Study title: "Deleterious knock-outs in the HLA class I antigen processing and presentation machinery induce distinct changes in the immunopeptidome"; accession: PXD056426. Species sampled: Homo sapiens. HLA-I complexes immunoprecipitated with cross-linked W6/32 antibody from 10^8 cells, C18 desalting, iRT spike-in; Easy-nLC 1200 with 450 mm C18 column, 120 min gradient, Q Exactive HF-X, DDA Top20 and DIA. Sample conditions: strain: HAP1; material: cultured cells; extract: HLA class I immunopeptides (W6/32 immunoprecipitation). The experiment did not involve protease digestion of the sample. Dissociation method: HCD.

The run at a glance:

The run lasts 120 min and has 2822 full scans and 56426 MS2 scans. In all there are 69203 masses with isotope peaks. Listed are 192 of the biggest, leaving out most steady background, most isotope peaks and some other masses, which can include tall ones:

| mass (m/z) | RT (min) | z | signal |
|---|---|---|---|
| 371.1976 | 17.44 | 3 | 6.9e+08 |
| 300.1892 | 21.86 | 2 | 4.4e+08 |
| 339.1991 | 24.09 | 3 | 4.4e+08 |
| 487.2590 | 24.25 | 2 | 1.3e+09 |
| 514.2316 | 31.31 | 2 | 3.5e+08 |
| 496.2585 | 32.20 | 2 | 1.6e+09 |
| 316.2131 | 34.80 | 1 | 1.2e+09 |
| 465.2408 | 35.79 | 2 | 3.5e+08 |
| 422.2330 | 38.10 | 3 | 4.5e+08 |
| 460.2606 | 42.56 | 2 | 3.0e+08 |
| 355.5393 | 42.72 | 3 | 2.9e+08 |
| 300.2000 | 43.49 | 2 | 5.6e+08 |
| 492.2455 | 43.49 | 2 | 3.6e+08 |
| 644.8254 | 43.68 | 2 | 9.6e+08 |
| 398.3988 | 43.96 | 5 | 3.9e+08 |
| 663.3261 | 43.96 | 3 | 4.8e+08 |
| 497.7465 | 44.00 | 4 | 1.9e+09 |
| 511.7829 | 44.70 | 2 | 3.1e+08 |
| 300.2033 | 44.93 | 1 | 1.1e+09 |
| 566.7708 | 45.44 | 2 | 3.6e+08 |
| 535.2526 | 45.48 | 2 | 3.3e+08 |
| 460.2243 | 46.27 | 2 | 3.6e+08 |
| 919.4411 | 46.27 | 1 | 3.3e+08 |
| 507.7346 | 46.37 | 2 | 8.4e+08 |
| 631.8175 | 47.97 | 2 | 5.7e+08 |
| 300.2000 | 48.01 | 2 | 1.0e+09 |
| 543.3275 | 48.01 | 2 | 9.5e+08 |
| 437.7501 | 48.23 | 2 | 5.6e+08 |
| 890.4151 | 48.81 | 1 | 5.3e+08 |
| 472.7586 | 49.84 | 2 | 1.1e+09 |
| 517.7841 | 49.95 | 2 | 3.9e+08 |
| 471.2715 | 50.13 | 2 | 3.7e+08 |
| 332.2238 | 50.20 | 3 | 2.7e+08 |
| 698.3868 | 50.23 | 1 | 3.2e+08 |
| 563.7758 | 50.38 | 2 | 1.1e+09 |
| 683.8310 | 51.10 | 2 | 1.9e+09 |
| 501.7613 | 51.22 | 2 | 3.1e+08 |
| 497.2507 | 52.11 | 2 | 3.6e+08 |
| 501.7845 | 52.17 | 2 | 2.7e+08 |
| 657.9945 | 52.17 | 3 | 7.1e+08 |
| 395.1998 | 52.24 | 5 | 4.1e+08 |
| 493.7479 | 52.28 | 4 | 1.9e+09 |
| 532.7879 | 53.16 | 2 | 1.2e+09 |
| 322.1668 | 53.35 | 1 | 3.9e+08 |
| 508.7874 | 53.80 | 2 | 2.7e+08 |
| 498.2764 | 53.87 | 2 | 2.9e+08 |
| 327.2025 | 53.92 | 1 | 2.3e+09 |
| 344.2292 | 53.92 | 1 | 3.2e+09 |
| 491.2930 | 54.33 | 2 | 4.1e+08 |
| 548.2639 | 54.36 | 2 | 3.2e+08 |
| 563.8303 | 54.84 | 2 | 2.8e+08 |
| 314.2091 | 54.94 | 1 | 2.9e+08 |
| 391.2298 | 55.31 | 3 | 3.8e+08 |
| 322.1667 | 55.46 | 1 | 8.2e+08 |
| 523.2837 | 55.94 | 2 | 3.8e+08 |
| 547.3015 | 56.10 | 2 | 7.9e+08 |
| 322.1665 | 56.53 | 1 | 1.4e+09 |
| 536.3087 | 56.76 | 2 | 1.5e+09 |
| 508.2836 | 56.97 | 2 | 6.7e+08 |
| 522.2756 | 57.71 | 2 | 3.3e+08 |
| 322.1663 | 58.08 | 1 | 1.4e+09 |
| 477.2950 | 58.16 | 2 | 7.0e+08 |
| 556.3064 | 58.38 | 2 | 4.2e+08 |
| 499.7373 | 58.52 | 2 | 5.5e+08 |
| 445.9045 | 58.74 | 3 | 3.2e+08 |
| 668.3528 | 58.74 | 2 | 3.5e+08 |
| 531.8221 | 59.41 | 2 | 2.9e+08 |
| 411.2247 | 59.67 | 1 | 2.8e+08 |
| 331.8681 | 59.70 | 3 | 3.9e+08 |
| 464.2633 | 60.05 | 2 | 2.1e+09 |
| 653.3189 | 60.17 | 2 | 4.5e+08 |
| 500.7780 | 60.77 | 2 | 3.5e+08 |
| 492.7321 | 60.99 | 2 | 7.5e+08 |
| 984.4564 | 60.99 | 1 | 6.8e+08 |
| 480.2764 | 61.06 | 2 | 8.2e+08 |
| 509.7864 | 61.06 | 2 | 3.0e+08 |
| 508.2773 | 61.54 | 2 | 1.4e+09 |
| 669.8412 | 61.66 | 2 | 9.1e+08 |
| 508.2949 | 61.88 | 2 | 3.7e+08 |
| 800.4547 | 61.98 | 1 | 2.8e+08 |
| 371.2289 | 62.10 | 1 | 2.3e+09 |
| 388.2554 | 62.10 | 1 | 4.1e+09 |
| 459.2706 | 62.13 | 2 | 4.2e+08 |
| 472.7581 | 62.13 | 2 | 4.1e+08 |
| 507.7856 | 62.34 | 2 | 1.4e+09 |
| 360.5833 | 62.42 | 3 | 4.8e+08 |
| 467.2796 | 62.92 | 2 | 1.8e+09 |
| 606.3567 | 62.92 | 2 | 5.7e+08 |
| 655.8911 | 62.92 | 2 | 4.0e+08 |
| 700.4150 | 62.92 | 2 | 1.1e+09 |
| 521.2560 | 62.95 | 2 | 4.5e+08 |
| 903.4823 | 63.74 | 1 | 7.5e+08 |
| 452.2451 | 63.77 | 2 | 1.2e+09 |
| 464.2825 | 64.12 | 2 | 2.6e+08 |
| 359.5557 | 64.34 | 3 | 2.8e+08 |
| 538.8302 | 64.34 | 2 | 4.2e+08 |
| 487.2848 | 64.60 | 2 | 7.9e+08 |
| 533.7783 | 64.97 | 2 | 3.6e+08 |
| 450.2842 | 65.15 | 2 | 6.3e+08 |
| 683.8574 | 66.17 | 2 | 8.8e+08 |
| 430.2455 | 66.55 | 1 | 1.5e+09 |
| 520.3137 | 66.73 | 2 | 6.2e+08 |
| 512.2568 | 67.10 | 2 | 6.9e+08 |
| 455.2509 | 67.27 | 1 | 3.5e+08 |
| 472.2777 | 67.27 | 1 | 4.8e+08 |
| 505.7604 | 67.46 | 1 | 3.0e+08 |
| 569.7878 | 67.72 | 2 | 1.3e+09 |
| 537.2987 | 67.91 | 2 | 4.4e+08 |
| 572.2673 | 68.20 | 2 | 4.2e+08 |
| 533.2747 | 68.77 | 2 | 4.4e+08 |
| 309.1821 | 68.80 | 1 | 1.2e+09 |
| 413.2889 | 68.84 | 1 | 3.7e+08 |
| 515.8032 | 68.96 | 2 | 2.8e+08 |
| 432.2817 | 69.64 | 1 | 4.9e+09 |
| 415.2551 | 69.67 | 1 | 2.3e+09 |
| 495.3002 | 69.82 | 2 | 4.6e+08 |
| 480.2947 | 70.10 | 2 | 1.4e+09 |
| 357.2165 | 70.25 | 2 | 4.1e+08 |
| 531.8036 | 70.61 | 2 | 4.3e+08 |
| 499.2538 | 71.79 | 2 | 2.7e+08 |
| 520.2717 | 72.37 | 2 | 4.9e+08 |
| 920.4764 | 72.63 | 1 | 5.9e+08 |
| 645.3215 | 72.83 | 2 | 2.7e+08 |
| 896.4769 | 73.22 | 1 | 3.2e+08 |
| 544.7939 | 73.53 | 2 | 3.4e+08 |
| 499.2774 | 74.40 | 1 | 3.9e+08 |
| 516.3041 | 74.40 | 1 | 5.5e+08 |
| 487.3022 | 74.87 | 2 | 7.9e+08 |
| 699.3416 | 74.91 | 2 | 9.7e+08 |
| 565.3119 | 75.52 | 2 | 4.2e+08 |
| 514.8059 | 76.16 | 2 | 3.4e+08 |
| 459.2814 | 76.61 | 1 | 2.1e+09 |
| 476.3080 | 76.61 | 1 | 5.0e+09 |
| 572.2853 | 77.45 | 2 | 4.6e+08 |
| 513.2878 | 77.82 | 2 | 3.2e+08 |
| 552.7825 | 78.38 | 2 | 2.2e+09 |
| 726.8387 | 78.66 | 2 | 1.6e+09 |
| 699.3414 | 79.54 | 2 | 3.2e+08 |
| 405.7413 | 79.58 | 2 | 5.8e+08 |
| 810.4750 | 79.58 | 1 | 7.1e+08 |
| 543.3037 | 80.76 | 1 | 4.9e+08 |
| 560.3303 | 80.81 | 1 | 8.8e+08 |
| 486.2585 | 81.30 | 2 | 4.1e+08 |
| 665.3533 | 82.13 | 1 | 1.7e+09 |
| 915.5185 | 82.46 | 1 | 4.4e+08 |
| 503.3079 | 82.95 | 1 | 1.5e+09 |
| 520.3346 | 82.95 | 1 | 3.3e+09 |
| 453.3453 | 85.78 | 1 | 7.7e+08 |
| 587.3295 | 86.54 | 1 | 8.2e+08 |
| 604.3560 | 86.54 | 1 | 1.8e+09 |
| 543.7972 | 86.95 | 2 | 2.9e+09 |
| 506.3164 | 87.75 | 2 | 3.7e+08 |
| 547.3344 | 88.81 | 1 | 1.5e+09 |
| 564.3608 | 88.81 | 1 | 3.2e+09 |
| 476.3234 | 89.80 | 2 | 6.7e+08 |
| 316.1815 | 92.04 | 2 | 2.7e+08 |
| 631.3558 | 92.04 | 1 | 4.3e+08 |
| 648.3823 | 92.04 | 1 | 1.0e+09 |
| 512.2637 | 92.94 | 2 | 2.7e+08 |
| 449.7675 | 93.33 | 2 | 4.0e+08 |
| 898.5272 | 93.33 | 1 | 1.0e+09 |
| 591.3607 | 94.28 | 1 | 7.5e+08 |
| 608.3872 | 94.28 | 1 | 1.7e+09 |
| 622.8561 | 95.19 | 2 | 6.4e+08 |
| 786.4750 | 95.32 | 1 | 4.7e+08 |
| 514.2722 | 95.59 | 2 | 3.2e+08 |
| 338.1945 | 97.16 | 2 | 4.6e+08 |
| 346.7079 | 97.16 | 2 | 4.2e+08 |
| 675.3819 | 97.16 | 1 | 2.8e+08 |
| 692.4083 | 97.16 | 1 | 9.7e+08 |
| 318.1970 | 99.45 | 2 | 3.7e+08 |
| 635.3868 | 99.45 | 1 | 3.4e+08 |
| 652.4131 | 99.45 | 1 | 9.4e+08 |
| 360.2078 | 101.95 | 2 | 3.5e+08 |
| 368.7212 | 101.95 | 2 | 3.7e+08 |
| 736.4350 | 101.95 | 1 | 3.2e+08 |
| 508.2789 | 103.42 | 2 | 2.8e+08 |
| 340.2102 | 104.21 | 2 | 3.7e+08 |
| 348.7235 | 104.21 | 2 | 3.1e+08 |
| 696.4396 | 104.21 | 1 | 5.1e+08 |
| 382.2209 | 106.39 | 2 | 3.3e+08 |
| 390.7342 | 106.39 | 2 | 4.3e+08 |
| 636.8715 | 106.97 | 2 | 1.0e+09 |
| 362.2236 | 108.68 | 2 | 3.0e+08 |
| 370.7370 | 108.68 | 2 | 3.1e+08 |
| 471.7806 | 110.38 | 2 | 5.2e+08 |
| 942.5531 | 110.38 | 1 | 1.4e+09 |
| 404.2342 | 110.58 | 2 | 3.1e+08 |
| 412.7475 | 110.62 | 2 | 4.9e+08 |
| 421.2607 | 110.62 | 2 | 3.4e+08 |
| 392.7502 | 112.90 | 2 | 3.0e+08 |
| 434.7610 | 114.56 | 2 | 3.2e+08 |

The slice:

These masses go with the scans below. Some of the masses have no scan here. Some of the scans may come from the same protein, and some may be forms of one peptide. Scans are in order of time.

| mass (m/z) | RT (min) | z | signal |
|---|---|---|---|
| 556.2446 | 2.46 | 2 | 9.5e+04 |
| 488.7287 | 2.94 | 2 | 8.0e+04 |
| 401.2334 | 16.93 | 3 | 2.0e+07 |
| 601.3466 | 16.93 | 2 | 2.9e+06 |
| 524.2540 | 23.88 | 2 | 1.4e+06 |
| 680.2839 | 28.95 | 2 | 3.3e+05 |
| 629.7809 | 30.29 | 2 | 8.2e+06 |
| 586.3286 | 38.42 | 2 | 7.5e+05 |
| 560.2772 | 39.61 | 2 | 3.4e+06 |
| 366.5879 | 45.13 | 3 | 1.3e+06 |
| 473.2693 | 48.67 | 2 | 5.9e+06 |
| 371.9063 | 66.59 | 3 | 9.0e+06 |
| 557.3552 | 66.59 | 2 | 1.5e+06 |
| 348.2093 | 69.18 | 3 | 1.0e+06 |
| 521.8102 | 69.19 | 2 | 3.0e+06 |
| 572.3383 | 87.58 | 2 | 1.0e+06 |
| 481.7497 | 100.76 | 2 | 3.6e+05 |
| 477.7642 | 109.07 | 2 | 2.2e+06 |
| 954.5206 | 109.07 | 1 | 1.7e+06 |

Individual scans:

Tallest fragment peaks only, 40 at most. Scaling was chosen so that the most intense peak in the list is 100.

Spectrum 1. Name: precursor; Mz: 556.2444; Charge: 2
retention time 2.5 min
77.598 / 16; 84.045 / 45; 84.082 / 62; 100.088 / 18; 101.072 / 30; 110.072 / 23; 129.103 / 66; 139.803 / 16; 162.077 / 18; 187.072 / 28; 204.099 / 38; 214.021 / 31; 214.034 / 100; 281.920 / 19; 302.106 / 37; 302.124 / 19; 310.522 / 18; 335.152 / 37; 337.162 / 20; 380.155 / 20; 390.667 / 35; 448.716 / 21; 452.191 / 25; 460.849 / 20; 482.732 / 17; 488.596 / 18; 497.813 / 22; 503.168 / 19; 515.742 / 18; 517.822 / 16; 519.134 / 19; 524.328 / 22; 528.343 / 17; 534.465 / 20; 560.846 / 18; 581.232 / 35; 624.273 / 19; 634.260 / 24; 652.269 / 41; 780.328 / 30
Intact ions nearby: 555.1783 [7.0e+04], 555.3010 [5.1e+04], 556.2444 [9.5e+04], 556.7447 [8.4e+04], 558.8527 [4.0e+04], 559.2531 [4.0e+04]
Identified fragments:
204.099	y(2)
337.162	b(3)
452.191	b(4)
581.232	b(5)
652.269	b(6)
780.328	b(7)
390.667	b(7)^2
187.072	y(2)-NH3
634.260	b(6)-H2O
624.273	a(6)
84.045	Imm-E-H2O
101.072	Imm-Q
110.072	Imm-H
Candidates:
#1 AQHDEAQQNA [0.99]
From: Immunoglobulin G-binding protein A (spa, P38507, Staphylococcus aureus), a common contaminant

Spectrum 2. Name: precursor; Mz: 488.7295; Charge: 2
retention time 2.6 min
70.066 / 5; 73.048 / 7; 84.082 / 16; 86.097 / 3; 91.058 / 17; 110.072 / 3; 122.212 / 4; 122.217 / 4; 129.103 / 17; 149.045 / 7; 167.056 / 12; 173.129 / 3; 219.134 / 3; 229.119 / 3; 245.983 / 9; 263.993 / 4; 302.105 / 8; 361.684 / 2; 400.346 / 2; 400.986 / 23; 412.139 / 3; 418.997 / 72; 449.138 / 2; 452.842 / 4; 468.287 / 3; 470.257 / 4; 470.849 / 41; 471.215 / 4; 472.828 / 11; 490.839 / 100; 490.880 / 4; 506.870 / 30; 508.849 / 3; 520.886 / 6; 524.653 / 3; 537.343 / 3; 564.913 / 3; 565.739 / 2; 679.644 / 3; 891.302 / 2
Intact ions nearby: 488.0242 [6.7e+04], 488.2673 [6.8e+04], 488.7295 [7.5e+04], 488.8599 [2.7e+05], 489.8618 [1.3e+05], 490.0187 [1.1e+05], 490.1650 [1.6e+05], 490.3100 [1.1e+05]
Identified fragments: none made
Candidates: not identified

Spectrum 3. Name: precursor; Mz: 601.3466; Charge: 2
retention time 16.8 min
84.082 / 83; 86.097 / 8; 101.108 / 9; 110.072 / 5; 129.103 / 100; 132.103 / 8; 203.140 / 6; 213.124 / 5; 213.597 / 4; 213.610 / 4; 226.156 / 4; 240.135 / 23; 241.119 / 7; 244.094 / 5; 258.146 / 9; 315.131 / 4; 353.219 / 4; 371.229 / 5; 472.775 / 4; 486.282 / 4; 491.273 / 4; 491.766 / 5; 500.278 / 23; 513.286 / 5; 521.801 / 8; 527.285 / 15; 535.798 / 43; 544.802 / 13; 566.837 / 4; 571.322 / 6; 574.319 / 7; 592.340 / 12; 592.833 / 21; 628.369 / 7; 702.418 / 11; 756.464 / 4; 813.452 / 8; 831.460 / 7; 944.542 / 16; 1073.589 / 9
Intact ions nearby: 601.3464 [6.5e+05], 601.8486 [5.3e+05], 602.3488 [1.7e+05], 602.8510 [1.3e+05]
Identified fragments:
132.103	y(1)
203.140	y(2)
574.319	y(5)
702.418	y(6)
831.460	y(7)
944.542	y(8)
472.775	y(8)^2
1073.589	y(9)
258.146	b(2)
371.229	b(3)
500.278	b(4)
628.369	b(5)
756.464	b(6)
535.798	b(9)^2
813.452	y(7)-H2O
240.135	b(2)-H2O
241.119	b(2)-NH3
353.219	b(3)-H2O
491.273	b(8)-H2O^2
491.766	b(8)-NH3^2
527.285	b(9)-NH3^2
101.108	a(1)
592.340	parent-H2O^2
592.833	parent-NH3^2
244.094	internal-NE
315.131	internal-NEA
84.082	Imm-K-NH3
86.097	Imm-L/I
Candidates:
#1 KELEKKNEAL [0.99]
From: Cyclic AMP-dependent transcription factor ATF-4 (ATF4, P18848)

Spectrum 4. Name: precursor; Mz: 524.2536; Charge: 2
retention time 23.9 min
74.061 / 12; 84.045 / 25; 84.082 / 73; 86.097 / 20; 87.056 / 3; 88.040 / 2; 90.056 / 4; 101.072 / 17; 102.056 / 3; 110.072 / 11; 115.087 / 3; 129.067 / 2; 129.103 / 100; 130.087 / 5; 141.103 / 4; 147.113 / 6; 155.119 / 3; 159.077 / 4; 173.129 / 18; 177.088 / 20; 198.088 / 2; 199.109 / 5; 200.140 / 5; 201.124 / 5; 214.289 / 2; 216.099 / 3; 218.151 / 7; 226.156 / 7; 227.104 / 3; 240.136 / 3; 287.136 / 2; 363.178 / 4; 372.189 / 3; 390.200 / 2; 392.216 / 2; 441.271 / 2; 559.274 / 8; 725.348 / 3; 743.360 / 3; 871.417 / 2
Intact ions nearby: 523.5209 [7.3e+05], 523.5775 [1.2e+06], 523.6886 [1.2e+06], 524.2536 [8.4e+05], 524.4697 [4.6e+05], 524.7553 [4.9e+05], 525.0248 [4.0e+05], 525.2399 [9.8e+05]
Identified fragments:
90.056	y(1)
177.088	y(2)
201.124	b(2)
559.274	b(5)
743.360	b(7)
871.417	b(8)
159.077	y(2)-H2O
287.136	y(3)-H2O
725.348	b(7)-H2O
363.178	b(7)-H2O^2
173.129	a(2)
84.045	Imm-Q-NH3
84.082	Imm-K-NH3
86.097	Imm-L/I
88.040	Imm-D
101.072	Imm-Q
Candidates:
#1 SLKDDPSQSA [0.99]
From: Immunoglobulin G-binding protein A (spa, P38507, Staphylococcus aureus), a common contaminant

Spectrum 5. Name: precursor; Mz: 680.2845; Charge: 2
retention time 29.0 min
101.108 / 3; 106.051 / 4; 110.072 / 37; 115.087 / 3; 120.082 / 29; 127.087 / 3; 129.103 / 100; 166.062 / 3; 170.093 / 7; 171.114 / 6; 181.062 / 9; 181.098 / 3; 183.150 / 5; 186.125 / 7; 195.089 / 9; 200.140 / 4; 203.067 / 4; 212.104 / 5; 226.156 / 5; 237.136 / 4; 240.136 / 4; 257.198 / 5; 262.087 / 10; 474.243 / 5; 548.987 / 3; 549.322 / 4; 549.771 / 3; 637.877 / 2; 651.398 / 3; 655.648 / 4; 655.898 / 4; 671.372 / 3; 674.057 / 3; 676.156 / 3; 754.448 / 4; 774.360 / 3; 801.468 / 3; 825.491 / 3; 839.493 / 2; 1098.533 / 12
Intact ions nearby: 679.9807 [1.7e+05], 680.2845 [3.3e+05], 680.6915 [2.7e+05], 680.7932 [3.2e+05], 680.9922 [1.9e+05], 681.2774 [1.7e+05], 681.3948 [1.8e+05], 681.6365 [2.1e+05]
Identified fragments: none made
Candidates: no reliable match

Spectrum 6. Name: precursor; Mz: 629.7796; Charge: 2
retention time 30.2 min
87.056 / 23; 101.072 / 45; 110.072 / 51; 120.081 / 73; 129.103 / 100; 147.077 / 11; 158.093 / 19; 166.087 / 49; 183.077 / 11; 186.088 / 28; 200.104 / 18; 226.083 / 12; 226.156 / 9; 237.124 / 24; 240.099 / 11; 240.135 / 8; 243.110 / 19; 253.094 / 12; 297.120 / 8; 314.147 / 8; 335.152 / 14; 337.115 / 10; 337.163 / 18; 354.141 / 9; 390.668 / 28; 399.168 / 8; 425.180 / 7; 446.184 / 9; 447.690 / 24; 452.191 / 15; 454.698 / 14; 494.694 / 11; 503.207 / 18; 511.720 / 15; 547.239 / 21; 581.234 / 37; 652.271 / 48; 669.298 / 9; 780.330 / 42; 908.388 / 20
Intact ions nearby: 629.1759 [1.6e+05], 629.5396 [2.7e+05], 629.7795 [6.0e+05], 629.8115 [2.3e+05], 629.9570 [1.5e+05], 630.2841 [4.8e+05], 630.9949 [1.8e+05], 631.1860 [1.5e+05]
Relative to scan 1, this peptide measures about 147.07 Da heavier. The peaks in common include scan 1's b(3), b(4), b(5), b(6), b(7) and b(7)^2.
Identified fragments:
166.087	y(1)
237.124	y(2)
200.104	b(2)
337.163	b(3)
452.191	b(4)
581.234	b(5)
652.271	b(6)
780.330	b(7)
390.668	b(7)^2
908.388	b(8)
454.698	b(8)^2
511.720	b(9)^2
547.239	b(10)^2
183.077	b(2)-NH3
446.184	b(8)-NH3^2
503.207	b(9)-NH3^2
158.093	internal-NA-CO
186.088	internal-NA
243.110	internal-QN
253.094	internal-HD
314.147	internal-QNA
87.056	Imm-N
101.072	Imm-Q
110.072	Imm-H
120.081	Imm-F
Candidates:
#1 AQHDEAQQNAF [0.99]
From: Immunoglobulin G-binding protein A (spa, P38507, Staphylococcus aureus), a common contaminant

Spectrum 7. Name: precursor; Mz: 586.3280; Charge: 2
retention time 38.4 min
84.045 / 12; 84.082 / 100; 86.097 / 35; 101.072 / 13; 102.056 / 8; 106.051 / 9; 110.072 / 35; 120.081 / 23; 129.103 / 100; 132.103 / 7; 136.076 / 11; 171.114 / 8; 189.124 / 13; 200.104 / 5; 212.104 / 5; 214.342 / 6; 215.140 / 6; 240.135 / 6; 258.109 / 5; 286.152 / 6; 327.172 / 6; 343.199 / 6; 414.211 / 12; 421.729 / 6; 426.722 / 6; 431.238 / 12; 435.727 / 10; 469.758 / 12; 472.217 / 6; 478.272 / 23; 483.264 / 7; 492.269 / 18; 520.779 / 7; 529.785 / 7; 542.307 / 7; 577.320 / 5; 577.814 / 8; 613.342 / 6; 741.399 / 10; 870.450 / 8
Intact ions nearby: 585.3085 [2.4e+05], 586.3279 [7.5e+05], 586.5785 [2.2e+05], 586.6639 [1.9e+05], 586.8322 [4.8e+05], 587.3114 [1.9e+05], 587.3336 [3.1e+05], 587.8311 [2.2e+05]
Identified fragments:
132.103	y(1)
189.124	y(2)
286.152	b(2)
414.211	b(3)
542.307	b(4)
613.342	b(5)
741.399	b(6)
870.450	b(7)
435.727	b(7)^2
492.269	b(8)^2
520.779	b(9)^2
171.114	y(2)-H2O
426.722	b(7)-H2O^2
483.264	b(8)-H2O^2
577.320	parent-H2O^2
577.814	parent-NH3^2
84.045	Imm-E-H2O
84.082	Imm-K-NH3
86.097	Imm-L/I
101.072	Imm-Q
102.056	Imm-E
Candidates:
#1 REQKAQELGL [0.99]
From: Ras GTPase-activating-like protein IQGAP3 (IQGAP3, Q86VI3)

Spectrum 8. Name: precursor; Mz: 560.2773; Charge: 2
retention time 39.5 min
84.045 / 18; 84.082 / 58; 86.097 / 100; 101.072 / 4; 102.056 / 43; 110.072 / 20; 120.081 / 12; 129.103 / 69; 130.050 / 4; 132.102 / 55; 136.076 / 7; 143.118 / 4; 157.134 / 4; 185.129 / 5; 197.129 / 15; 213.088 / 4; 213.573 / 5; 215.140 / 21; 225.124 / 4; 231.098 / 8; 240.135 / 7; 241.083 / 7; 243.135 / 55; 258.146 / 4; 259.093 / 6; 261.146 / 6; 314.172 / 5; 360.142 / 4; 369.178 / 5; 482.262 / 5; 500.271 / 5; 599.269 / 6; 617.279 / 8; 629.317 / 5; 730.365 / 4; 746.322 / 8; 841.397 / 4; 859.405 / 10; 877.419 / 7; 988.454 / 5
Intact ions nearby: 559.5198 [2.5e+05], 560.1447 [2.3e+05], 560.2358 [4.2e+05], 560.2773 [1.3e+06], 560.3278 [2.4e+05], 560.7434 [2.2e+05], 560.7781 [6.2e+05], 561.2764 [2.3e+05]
Identified fragments:
132.102	y(1)
261.146	y(2)
877.419	y(7)
243.135	b(2)
500.271	b(4)
629.317	b(5)
730.365	b(6)
859.405	b(7)
988.454	b(8)
225.124	b(2)-H2O
482.262	b(4)-H2O
841.397	b(7)-H2O
215.140	a(2)
213.088	internal-ET-H2O
231.098	internal-ET
240.135	internal-EK-H2O
241.083	internal-EE-H2O
258.146	internal-EK
259.093	internal-EE
360.142	internal-EET
84.045	Imm-E-H2O
84.082	Imm-K-NH3
86.097	Imm-L/I
102.056	Imm-E
Candidates:
#1 LEKEETEEL [0.98]
From: X-ray repair cross-complementing protein 6 (XRCC6, P12956)

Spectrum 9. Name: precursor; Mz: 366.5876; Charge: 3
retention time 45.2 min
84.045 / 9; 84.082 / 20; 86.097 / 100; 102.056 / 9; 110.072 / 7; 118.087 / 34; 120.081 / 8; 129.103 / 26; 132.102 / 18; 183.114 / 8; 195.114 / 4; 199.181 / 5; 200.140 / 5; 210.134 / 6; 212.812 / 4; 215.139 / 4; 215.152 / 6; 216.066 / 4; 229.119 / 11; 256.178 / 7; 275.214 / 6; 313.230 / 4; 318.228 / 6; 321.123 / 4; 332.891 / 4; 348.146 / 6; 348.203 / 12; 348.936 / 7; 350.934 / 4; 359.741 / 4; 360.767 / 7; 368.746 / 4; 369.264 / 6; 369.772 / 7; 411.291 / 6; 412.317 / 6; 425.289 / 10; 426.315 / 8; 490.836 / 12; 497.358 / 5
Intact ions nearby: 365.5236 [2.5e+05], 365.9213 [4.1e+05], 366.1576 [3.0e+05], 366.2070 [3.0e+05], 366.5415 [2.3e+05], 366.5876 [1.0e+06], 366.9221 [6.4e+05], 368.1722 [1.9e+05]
Identified fragments:
118.087	y(1)
256.178	b(2)
369.264	b(3)
497.358	b(4)
313.230	b(5)^2
369.772	b(6)^2
426.315	b(7)^2
490.836	b(8)^2
229.119	y(2)-H2O
360.767	b(6)-H2O^2
84.045	Imm-E-H2O
84.082	Imm-K-NH3
86.097	Imm-L/I
102.056	Imm-E
Candidates:
#1 RVIKKLLEV [0.99]
From: Protein FAM200B (FAM200B, P0CF97)

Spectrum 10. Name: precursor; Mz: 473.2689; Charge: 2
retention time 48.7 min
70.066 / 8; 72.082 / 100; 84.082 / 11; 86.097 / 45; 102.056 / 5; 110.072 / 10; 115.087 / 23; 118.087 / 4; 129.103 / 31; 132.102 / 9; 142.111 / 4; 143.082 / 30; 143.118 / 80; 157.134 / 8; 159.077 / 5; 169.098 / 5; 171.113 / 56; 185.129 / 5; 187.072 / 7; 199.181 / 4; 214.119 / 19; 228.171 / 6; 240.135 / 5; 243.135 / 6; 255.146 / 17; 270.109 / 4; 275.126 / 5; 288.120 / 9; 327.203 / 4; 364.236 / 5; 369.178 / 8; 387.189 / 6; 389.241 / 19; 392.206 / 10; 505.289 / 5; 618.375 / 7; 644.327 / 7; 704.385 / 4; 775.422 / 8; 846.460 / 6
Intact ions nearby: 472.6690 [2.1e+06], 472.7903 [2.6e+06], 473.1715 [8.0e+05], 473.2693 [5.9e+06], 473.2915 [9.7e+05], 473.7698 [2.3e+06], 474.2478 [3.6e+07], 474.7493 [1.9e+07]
Identified fragments:
132.102	y(1)
389.241	y(3)
704.385	y(6)
775.422	y(7)
846.460	y(8)
171.113	b(2)
243.135	y(2)-H2O
143.118	a(2)
159.077	internal-AD-CO
187.072	internal-AD
228.171	internal-VK
270.109	internal-ADT-H2O
288.120	internal-ADT
387.189	internal-ADTV
72.082	Imm-V
84.082	Imm-K-NH3
86.097	Imm-L/I
102.056	Imm-E
Candidates:
#1 VAADTVKEL [0.99]
From: Ras GTPase-activating-like protein IQGAP3 (IQGAP3, Q86VI3)
Probable co-eluting peptide: AAALIIHHV/2 at m/z 472.79, with y(1) 118.087, b(2) 143.082, b(3) 214.119, y(2) 255.146, b(4) 327.203, y(3) 392.206, y(4) 505.289, y(5) 618.375

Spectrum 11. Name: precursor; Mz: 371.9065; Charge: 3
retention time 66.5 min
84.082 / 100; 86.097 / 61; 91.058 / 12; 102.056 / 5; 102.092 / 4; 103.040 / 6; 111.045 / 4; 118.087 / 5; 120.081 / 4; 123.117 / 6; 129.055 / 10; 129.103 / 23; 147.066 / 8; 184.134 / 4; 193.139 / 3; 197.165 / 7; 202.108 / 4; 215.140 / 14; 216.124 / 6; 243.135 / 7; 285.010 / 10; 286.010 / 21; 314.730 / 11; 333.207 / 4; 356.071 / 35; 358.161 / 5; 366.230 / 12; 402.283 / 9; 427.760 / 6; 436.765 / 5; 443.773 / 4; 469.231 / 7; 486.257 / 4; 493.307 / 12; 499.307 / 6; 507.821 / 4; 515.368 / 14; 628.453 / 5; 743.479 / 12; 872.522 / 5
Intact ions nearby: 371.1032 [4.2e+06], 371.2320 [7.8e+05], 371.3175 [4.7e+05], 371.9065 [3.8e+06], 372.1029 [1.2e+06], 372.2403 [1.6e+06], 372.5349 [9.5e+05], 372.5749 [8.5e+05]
Identified fragments:
118.087	y(1)
402.283	y(3)
515.368	y(4)
628.453	y(5)
314.730	y(5)^2
743.479	y(6)
872.522	y(7)
436.765	y(7)^2
493.307	y(8)^2
486.257	b(4)
427.760	y(7)-H2O^2
469.231	b(4)-NH3
366.230	parent-NH3^3
358.161	internal-LED
84.082	Imm-K-NH3
86.097	Imm-L/I
102.056	Imm-E
Candidates:
#1 KLEDLLRKV [0.99]
From: X-ray repair cross-complementing protein 6 (XRCC6, P12956)

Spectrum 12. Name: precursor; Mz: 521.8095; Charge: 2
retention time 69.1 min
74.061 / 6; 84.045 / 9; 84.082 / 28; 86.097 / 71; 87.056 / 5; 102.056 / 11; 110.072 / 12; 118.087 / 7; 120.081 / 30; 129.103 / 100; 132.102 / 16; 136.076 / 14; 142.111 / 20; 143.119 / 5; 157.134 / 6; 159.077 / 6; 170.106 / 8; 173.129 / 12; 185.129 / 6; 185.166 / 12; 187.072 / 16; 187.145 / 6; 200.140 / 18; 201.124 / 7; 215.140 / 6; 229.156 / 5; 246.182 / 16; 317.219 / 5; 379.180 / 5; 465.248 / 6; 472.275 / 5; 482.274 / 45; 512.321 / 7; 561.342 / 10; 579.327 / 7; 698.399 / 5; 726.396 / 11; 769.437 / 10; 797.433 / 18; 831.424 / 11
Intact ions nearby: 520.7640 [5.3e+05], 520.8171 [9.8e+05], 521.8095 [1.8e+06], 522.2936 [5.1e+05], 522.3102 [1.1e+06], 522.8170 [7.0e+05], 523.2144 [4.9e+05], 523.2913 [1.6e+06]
Identified fragments:
118.087	y(1)
246.182	y(2)
317.219	y(3)
561.342	y(5)
482.274	b(4)
579.327	b(5)
726.396	b(6)
797.433	b(7)
229.156	y(2)-NH3
465.248	b(4)-NH3
698.399	a(6)
769.437	a(7)
84.082	Imm-K-NH3
86.097	Imm-L/I
120.081	Imm-F
Candidates:
#1 RLPDPFAKV [0.99]
From: E3 ubiquitin-protein ligase SMURF2 (SMURF2, Q9HAU4)

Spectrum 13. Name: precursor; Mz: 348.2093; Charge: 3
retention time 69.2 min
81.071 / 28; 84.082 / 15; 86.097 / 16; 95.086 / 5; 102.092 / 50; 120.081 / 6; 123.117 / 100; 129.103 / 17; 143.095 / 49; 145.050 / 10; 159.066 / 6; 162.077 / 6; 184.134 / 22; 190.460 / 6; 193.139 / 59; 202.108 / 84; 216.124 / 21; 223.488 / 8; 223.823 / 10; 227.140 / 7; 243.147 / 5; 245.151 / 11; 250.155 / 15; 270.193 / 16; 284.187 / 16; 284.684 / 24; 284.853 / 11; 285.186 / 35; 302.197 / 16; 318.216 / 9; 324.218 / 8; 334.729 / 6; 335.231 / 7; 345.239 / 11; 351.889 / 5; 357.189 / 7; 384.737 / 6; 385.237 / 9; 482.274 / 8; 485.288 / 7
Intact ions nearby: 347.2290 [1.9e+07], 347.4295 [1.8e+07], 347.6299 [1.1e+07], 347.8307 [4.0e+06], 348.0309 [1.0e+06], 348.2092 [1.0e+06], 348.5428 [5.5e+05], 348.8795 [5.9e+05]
Identified fragments:
270.193	b(2)
482.274	b(4)
84.082	Imm-K-NH3
86.097	Imm-L/I
120.081	Imm-F
Candidates:
#1 RLPDPFAKV [0.80]
From: E3 ubiquitin-protein ligase SMURF2 (SMURF2, Q9HAU4), if the peptide is right

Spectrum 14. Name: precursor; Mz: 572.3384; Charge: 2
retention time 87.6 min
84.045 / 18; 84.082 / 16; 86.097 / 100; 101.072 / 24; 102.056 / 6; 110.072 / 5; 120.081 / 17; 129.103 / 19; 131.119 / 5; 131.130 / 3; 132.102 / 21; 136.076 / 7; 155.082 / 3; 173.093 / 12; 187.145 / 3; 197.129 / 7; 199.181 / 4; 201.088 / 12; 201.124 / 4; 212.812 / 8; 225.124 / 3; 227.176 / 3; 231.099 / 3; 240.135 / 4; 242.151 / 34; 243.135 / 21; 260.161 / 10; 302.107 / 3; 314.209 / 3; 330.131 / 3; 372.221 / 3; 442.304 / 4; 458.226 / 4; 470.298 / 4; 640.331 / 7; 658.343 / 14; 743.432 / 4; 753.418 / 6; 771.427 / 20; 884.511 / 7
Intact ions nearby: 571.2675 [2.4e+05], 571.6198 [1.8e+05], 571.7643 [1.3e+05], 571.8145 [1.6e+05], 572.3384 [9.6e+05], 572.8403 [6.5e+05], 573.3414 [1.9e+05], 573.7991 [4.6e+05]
Identified fragments:
132.102	y(1)
260.161	y(2)
201.088	b(2)
330.131	b(3)
458.226	b(4)
658.343	b(6)
771.427	b(7)
884.511	b(8)
242.151	y(2)-H2O
243.135	y(2)-NH3
640.331	b(6)-H2O
753.418	b(7)-H2O
173.093	a(2)
743.432	a(7)
199.181	internal-II-CO
201.124	internal-SI
227.176	internal-II
314.209	internal-SII
442.304	internal-KSII
84.045	Imm-E-H2O
84.082	Imm-K-NH3
86.097	Imm-L/I
101.072	Imm-Q
102.056	Imm-E
Candidates:
#1 AEEKSIILQL [0.98]
From: Mitogen-activated protein kinase kinase kinase 4 (MAP3K4, Q9Y6R4)

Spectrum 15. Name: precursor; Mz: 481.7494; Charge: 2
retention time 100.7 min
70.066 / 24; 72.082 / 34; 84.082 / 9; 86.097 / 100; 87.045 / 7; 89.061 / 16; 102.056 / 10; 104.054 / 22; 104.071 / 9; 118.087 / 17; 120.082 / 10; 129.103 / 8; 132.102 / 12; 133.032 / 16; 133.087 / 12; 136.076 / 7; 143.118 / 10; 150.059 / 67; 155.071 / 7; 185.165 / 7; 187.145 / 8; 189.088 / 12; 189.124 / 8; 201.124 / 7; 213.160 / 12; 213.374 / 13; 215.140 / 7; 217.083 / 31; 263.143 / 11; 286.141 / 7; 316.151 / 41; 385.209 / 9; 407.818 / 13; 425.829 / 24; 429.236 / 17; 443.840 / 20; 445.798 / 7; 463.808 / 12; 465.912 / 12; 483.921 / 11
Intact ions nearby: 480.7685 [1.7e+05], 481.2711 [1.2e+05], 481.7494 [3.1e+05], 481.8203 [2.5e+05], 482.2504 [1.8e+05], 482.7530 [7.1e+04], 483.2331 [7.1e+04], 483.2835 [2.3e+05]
Identified fragments:
150.059	y(1)
263.143	y(2)
217.083	b(2)
316.151	b(3)
429.236	b(4)
189.088	a(2)
185.165	internal-VL-CO
213.160	internal-VL
286.141	internal-GDL
385.209	internal-LVGD
72.082	Imm-V
86.097	Imm-L/I
102.056	Imm-E
104.054	Imm-M
Candidates:
#1 SEVLVGDLM [0.99]
From: Cyclic AMP-dependent transcription factor ATF-4 (ATF4, P18848)

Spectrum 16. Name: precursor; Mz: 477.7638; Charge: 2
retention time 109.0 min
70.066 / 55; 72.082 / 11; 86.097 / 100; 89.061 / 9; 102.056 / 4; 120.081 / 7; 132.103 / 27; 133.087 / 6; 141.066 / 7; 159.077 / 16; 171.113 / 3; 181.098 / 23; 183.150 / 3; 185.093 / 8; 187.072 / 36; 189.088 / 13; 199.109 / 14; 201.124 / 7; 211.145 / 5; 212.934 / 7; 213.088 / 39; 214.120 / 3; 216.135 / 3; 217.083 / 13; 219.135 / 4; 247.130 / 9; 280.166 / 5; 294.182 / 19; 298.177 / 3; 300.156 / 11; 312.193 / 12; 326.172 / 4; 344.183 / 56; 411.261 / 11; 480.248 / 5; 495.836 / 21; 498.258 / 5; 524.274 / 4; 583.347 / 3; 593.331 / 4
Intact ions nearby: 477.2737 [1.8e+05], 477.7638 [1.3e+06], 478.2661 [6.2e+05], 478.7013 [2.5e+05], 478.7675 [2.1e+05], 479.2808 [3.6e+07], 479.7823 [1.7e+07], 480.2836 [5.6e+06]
Identified fragments:
132.103	y(1)
247.130	y(2)
344.183	y(3)
187.072	b(2)
300.156	b(3)
498.258	b(5)
326.172	y(3)-H2O
480.248	b(5)-H2O
593.331	b(6)-H2O
159.077	a(2)
171.113	internal-PT-CO
181.098	internal-PT-H2O
183.150	internal-LP-CO
185.093	internal-PD-CO
199.109	internal-PT
211.145	internal-LP
213.088	internal-PD
294.182	internal-LPT-H2O
312.193	internal-LPT
524.274	internal-PTIPD
70.066	Imm-P
86.097	Imm-L/I
102.056	Imm-E
Candidates:
#1 GELPTIPDL [0.99]
From: Ras GTPase-activating-like protein IQGAP3 (IQGAP3, Q86VI3)

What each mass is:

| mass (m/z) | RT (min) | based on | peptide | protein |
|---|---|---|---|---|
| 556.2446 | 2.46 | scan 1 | AQHDEAQQNA | spa of Staphylococcus aureus, a contaminant |
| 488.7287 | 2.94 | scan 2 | unlabelled | - |
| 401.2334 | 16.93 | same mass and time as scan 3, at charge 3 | KELEKKNEAL | ATF4 |
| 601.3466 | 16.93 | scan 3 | KELEKKNEAL | ATF4 |
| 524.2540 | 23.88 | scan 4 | SLKDDPSQSA | spa of Staphylococcus aureus, a contaminant |
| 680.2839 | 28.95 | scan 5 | unlabelled | - |
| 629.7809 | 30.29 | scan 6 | AQHDEAQQNAF | spa of Staphylococcus aureus, a contaminant |
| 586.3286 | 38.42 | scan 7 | REQKAQELGL | IQGAP3 |
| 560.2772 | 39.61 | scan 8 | LEKEETEEL | XRCC6 |
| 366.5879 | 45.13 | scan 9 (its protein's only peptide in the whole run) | RVIKKLLEV | FAM200B (rests on one peptide) |
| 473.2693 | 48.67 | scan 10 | VAADTVKEL | IQGAP3 |
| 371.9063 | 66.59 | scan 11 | KLEDLLRKV | XRCC6 |
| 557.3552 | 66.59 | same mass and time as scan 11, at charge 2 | KLEDLLRKV | XRCC6 |
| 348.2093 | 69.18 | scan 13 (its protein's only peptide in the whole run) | RLPDPFAKV (uncertain) | SMURF2, if the peptide is right (rests on one peptide) |
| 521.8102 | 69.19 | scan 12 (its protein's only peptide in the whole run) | RLPDPFAKV | SMURF2 (rests on one peptide) |
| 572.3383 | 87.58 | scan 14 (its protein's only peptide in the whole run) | AEEKSIILQL | MAP3K4 (rests on one peptide) |
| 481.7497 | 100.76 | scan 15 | SEVLVGDLM | ATF4 |
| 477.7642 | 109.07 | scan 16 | GELPTIPDL | IQGAP3 |
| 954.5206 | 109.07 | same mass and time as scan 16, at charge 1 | GELPTIPDL | IQGAP3 |

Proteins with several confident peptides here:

- Scans 1, 4 and 6: 3 peptides of Immunoglobulin G-binding protein A (spa, P38507, Staphylococcus aureus), a common contaminant. These scans cover residues 37-47 and 67-76 of its 508 residues.
- Scans 3 and 15: 2 peptides of Cyclic AMP-dependent transcription factor ATF-4 (ATF4, P18848). These scans cover residues 9-17 and 311-320 of its 351 residues.
- Scans 7, 10 and 16: 3 peptides of Ras GTPase-activating-like protein IQGAP3 (IQGAP3, Q86VI3). These scans cover residues 342-351, 392-400 and 1316-1324 of its 1631 residues.
- Scans 8 and 11: 2 peptides of X-ray repair cross-complementing protein 6 (XRCC6, P12956). These scans cover residues 238-246 and 329-337 of its 609 residues.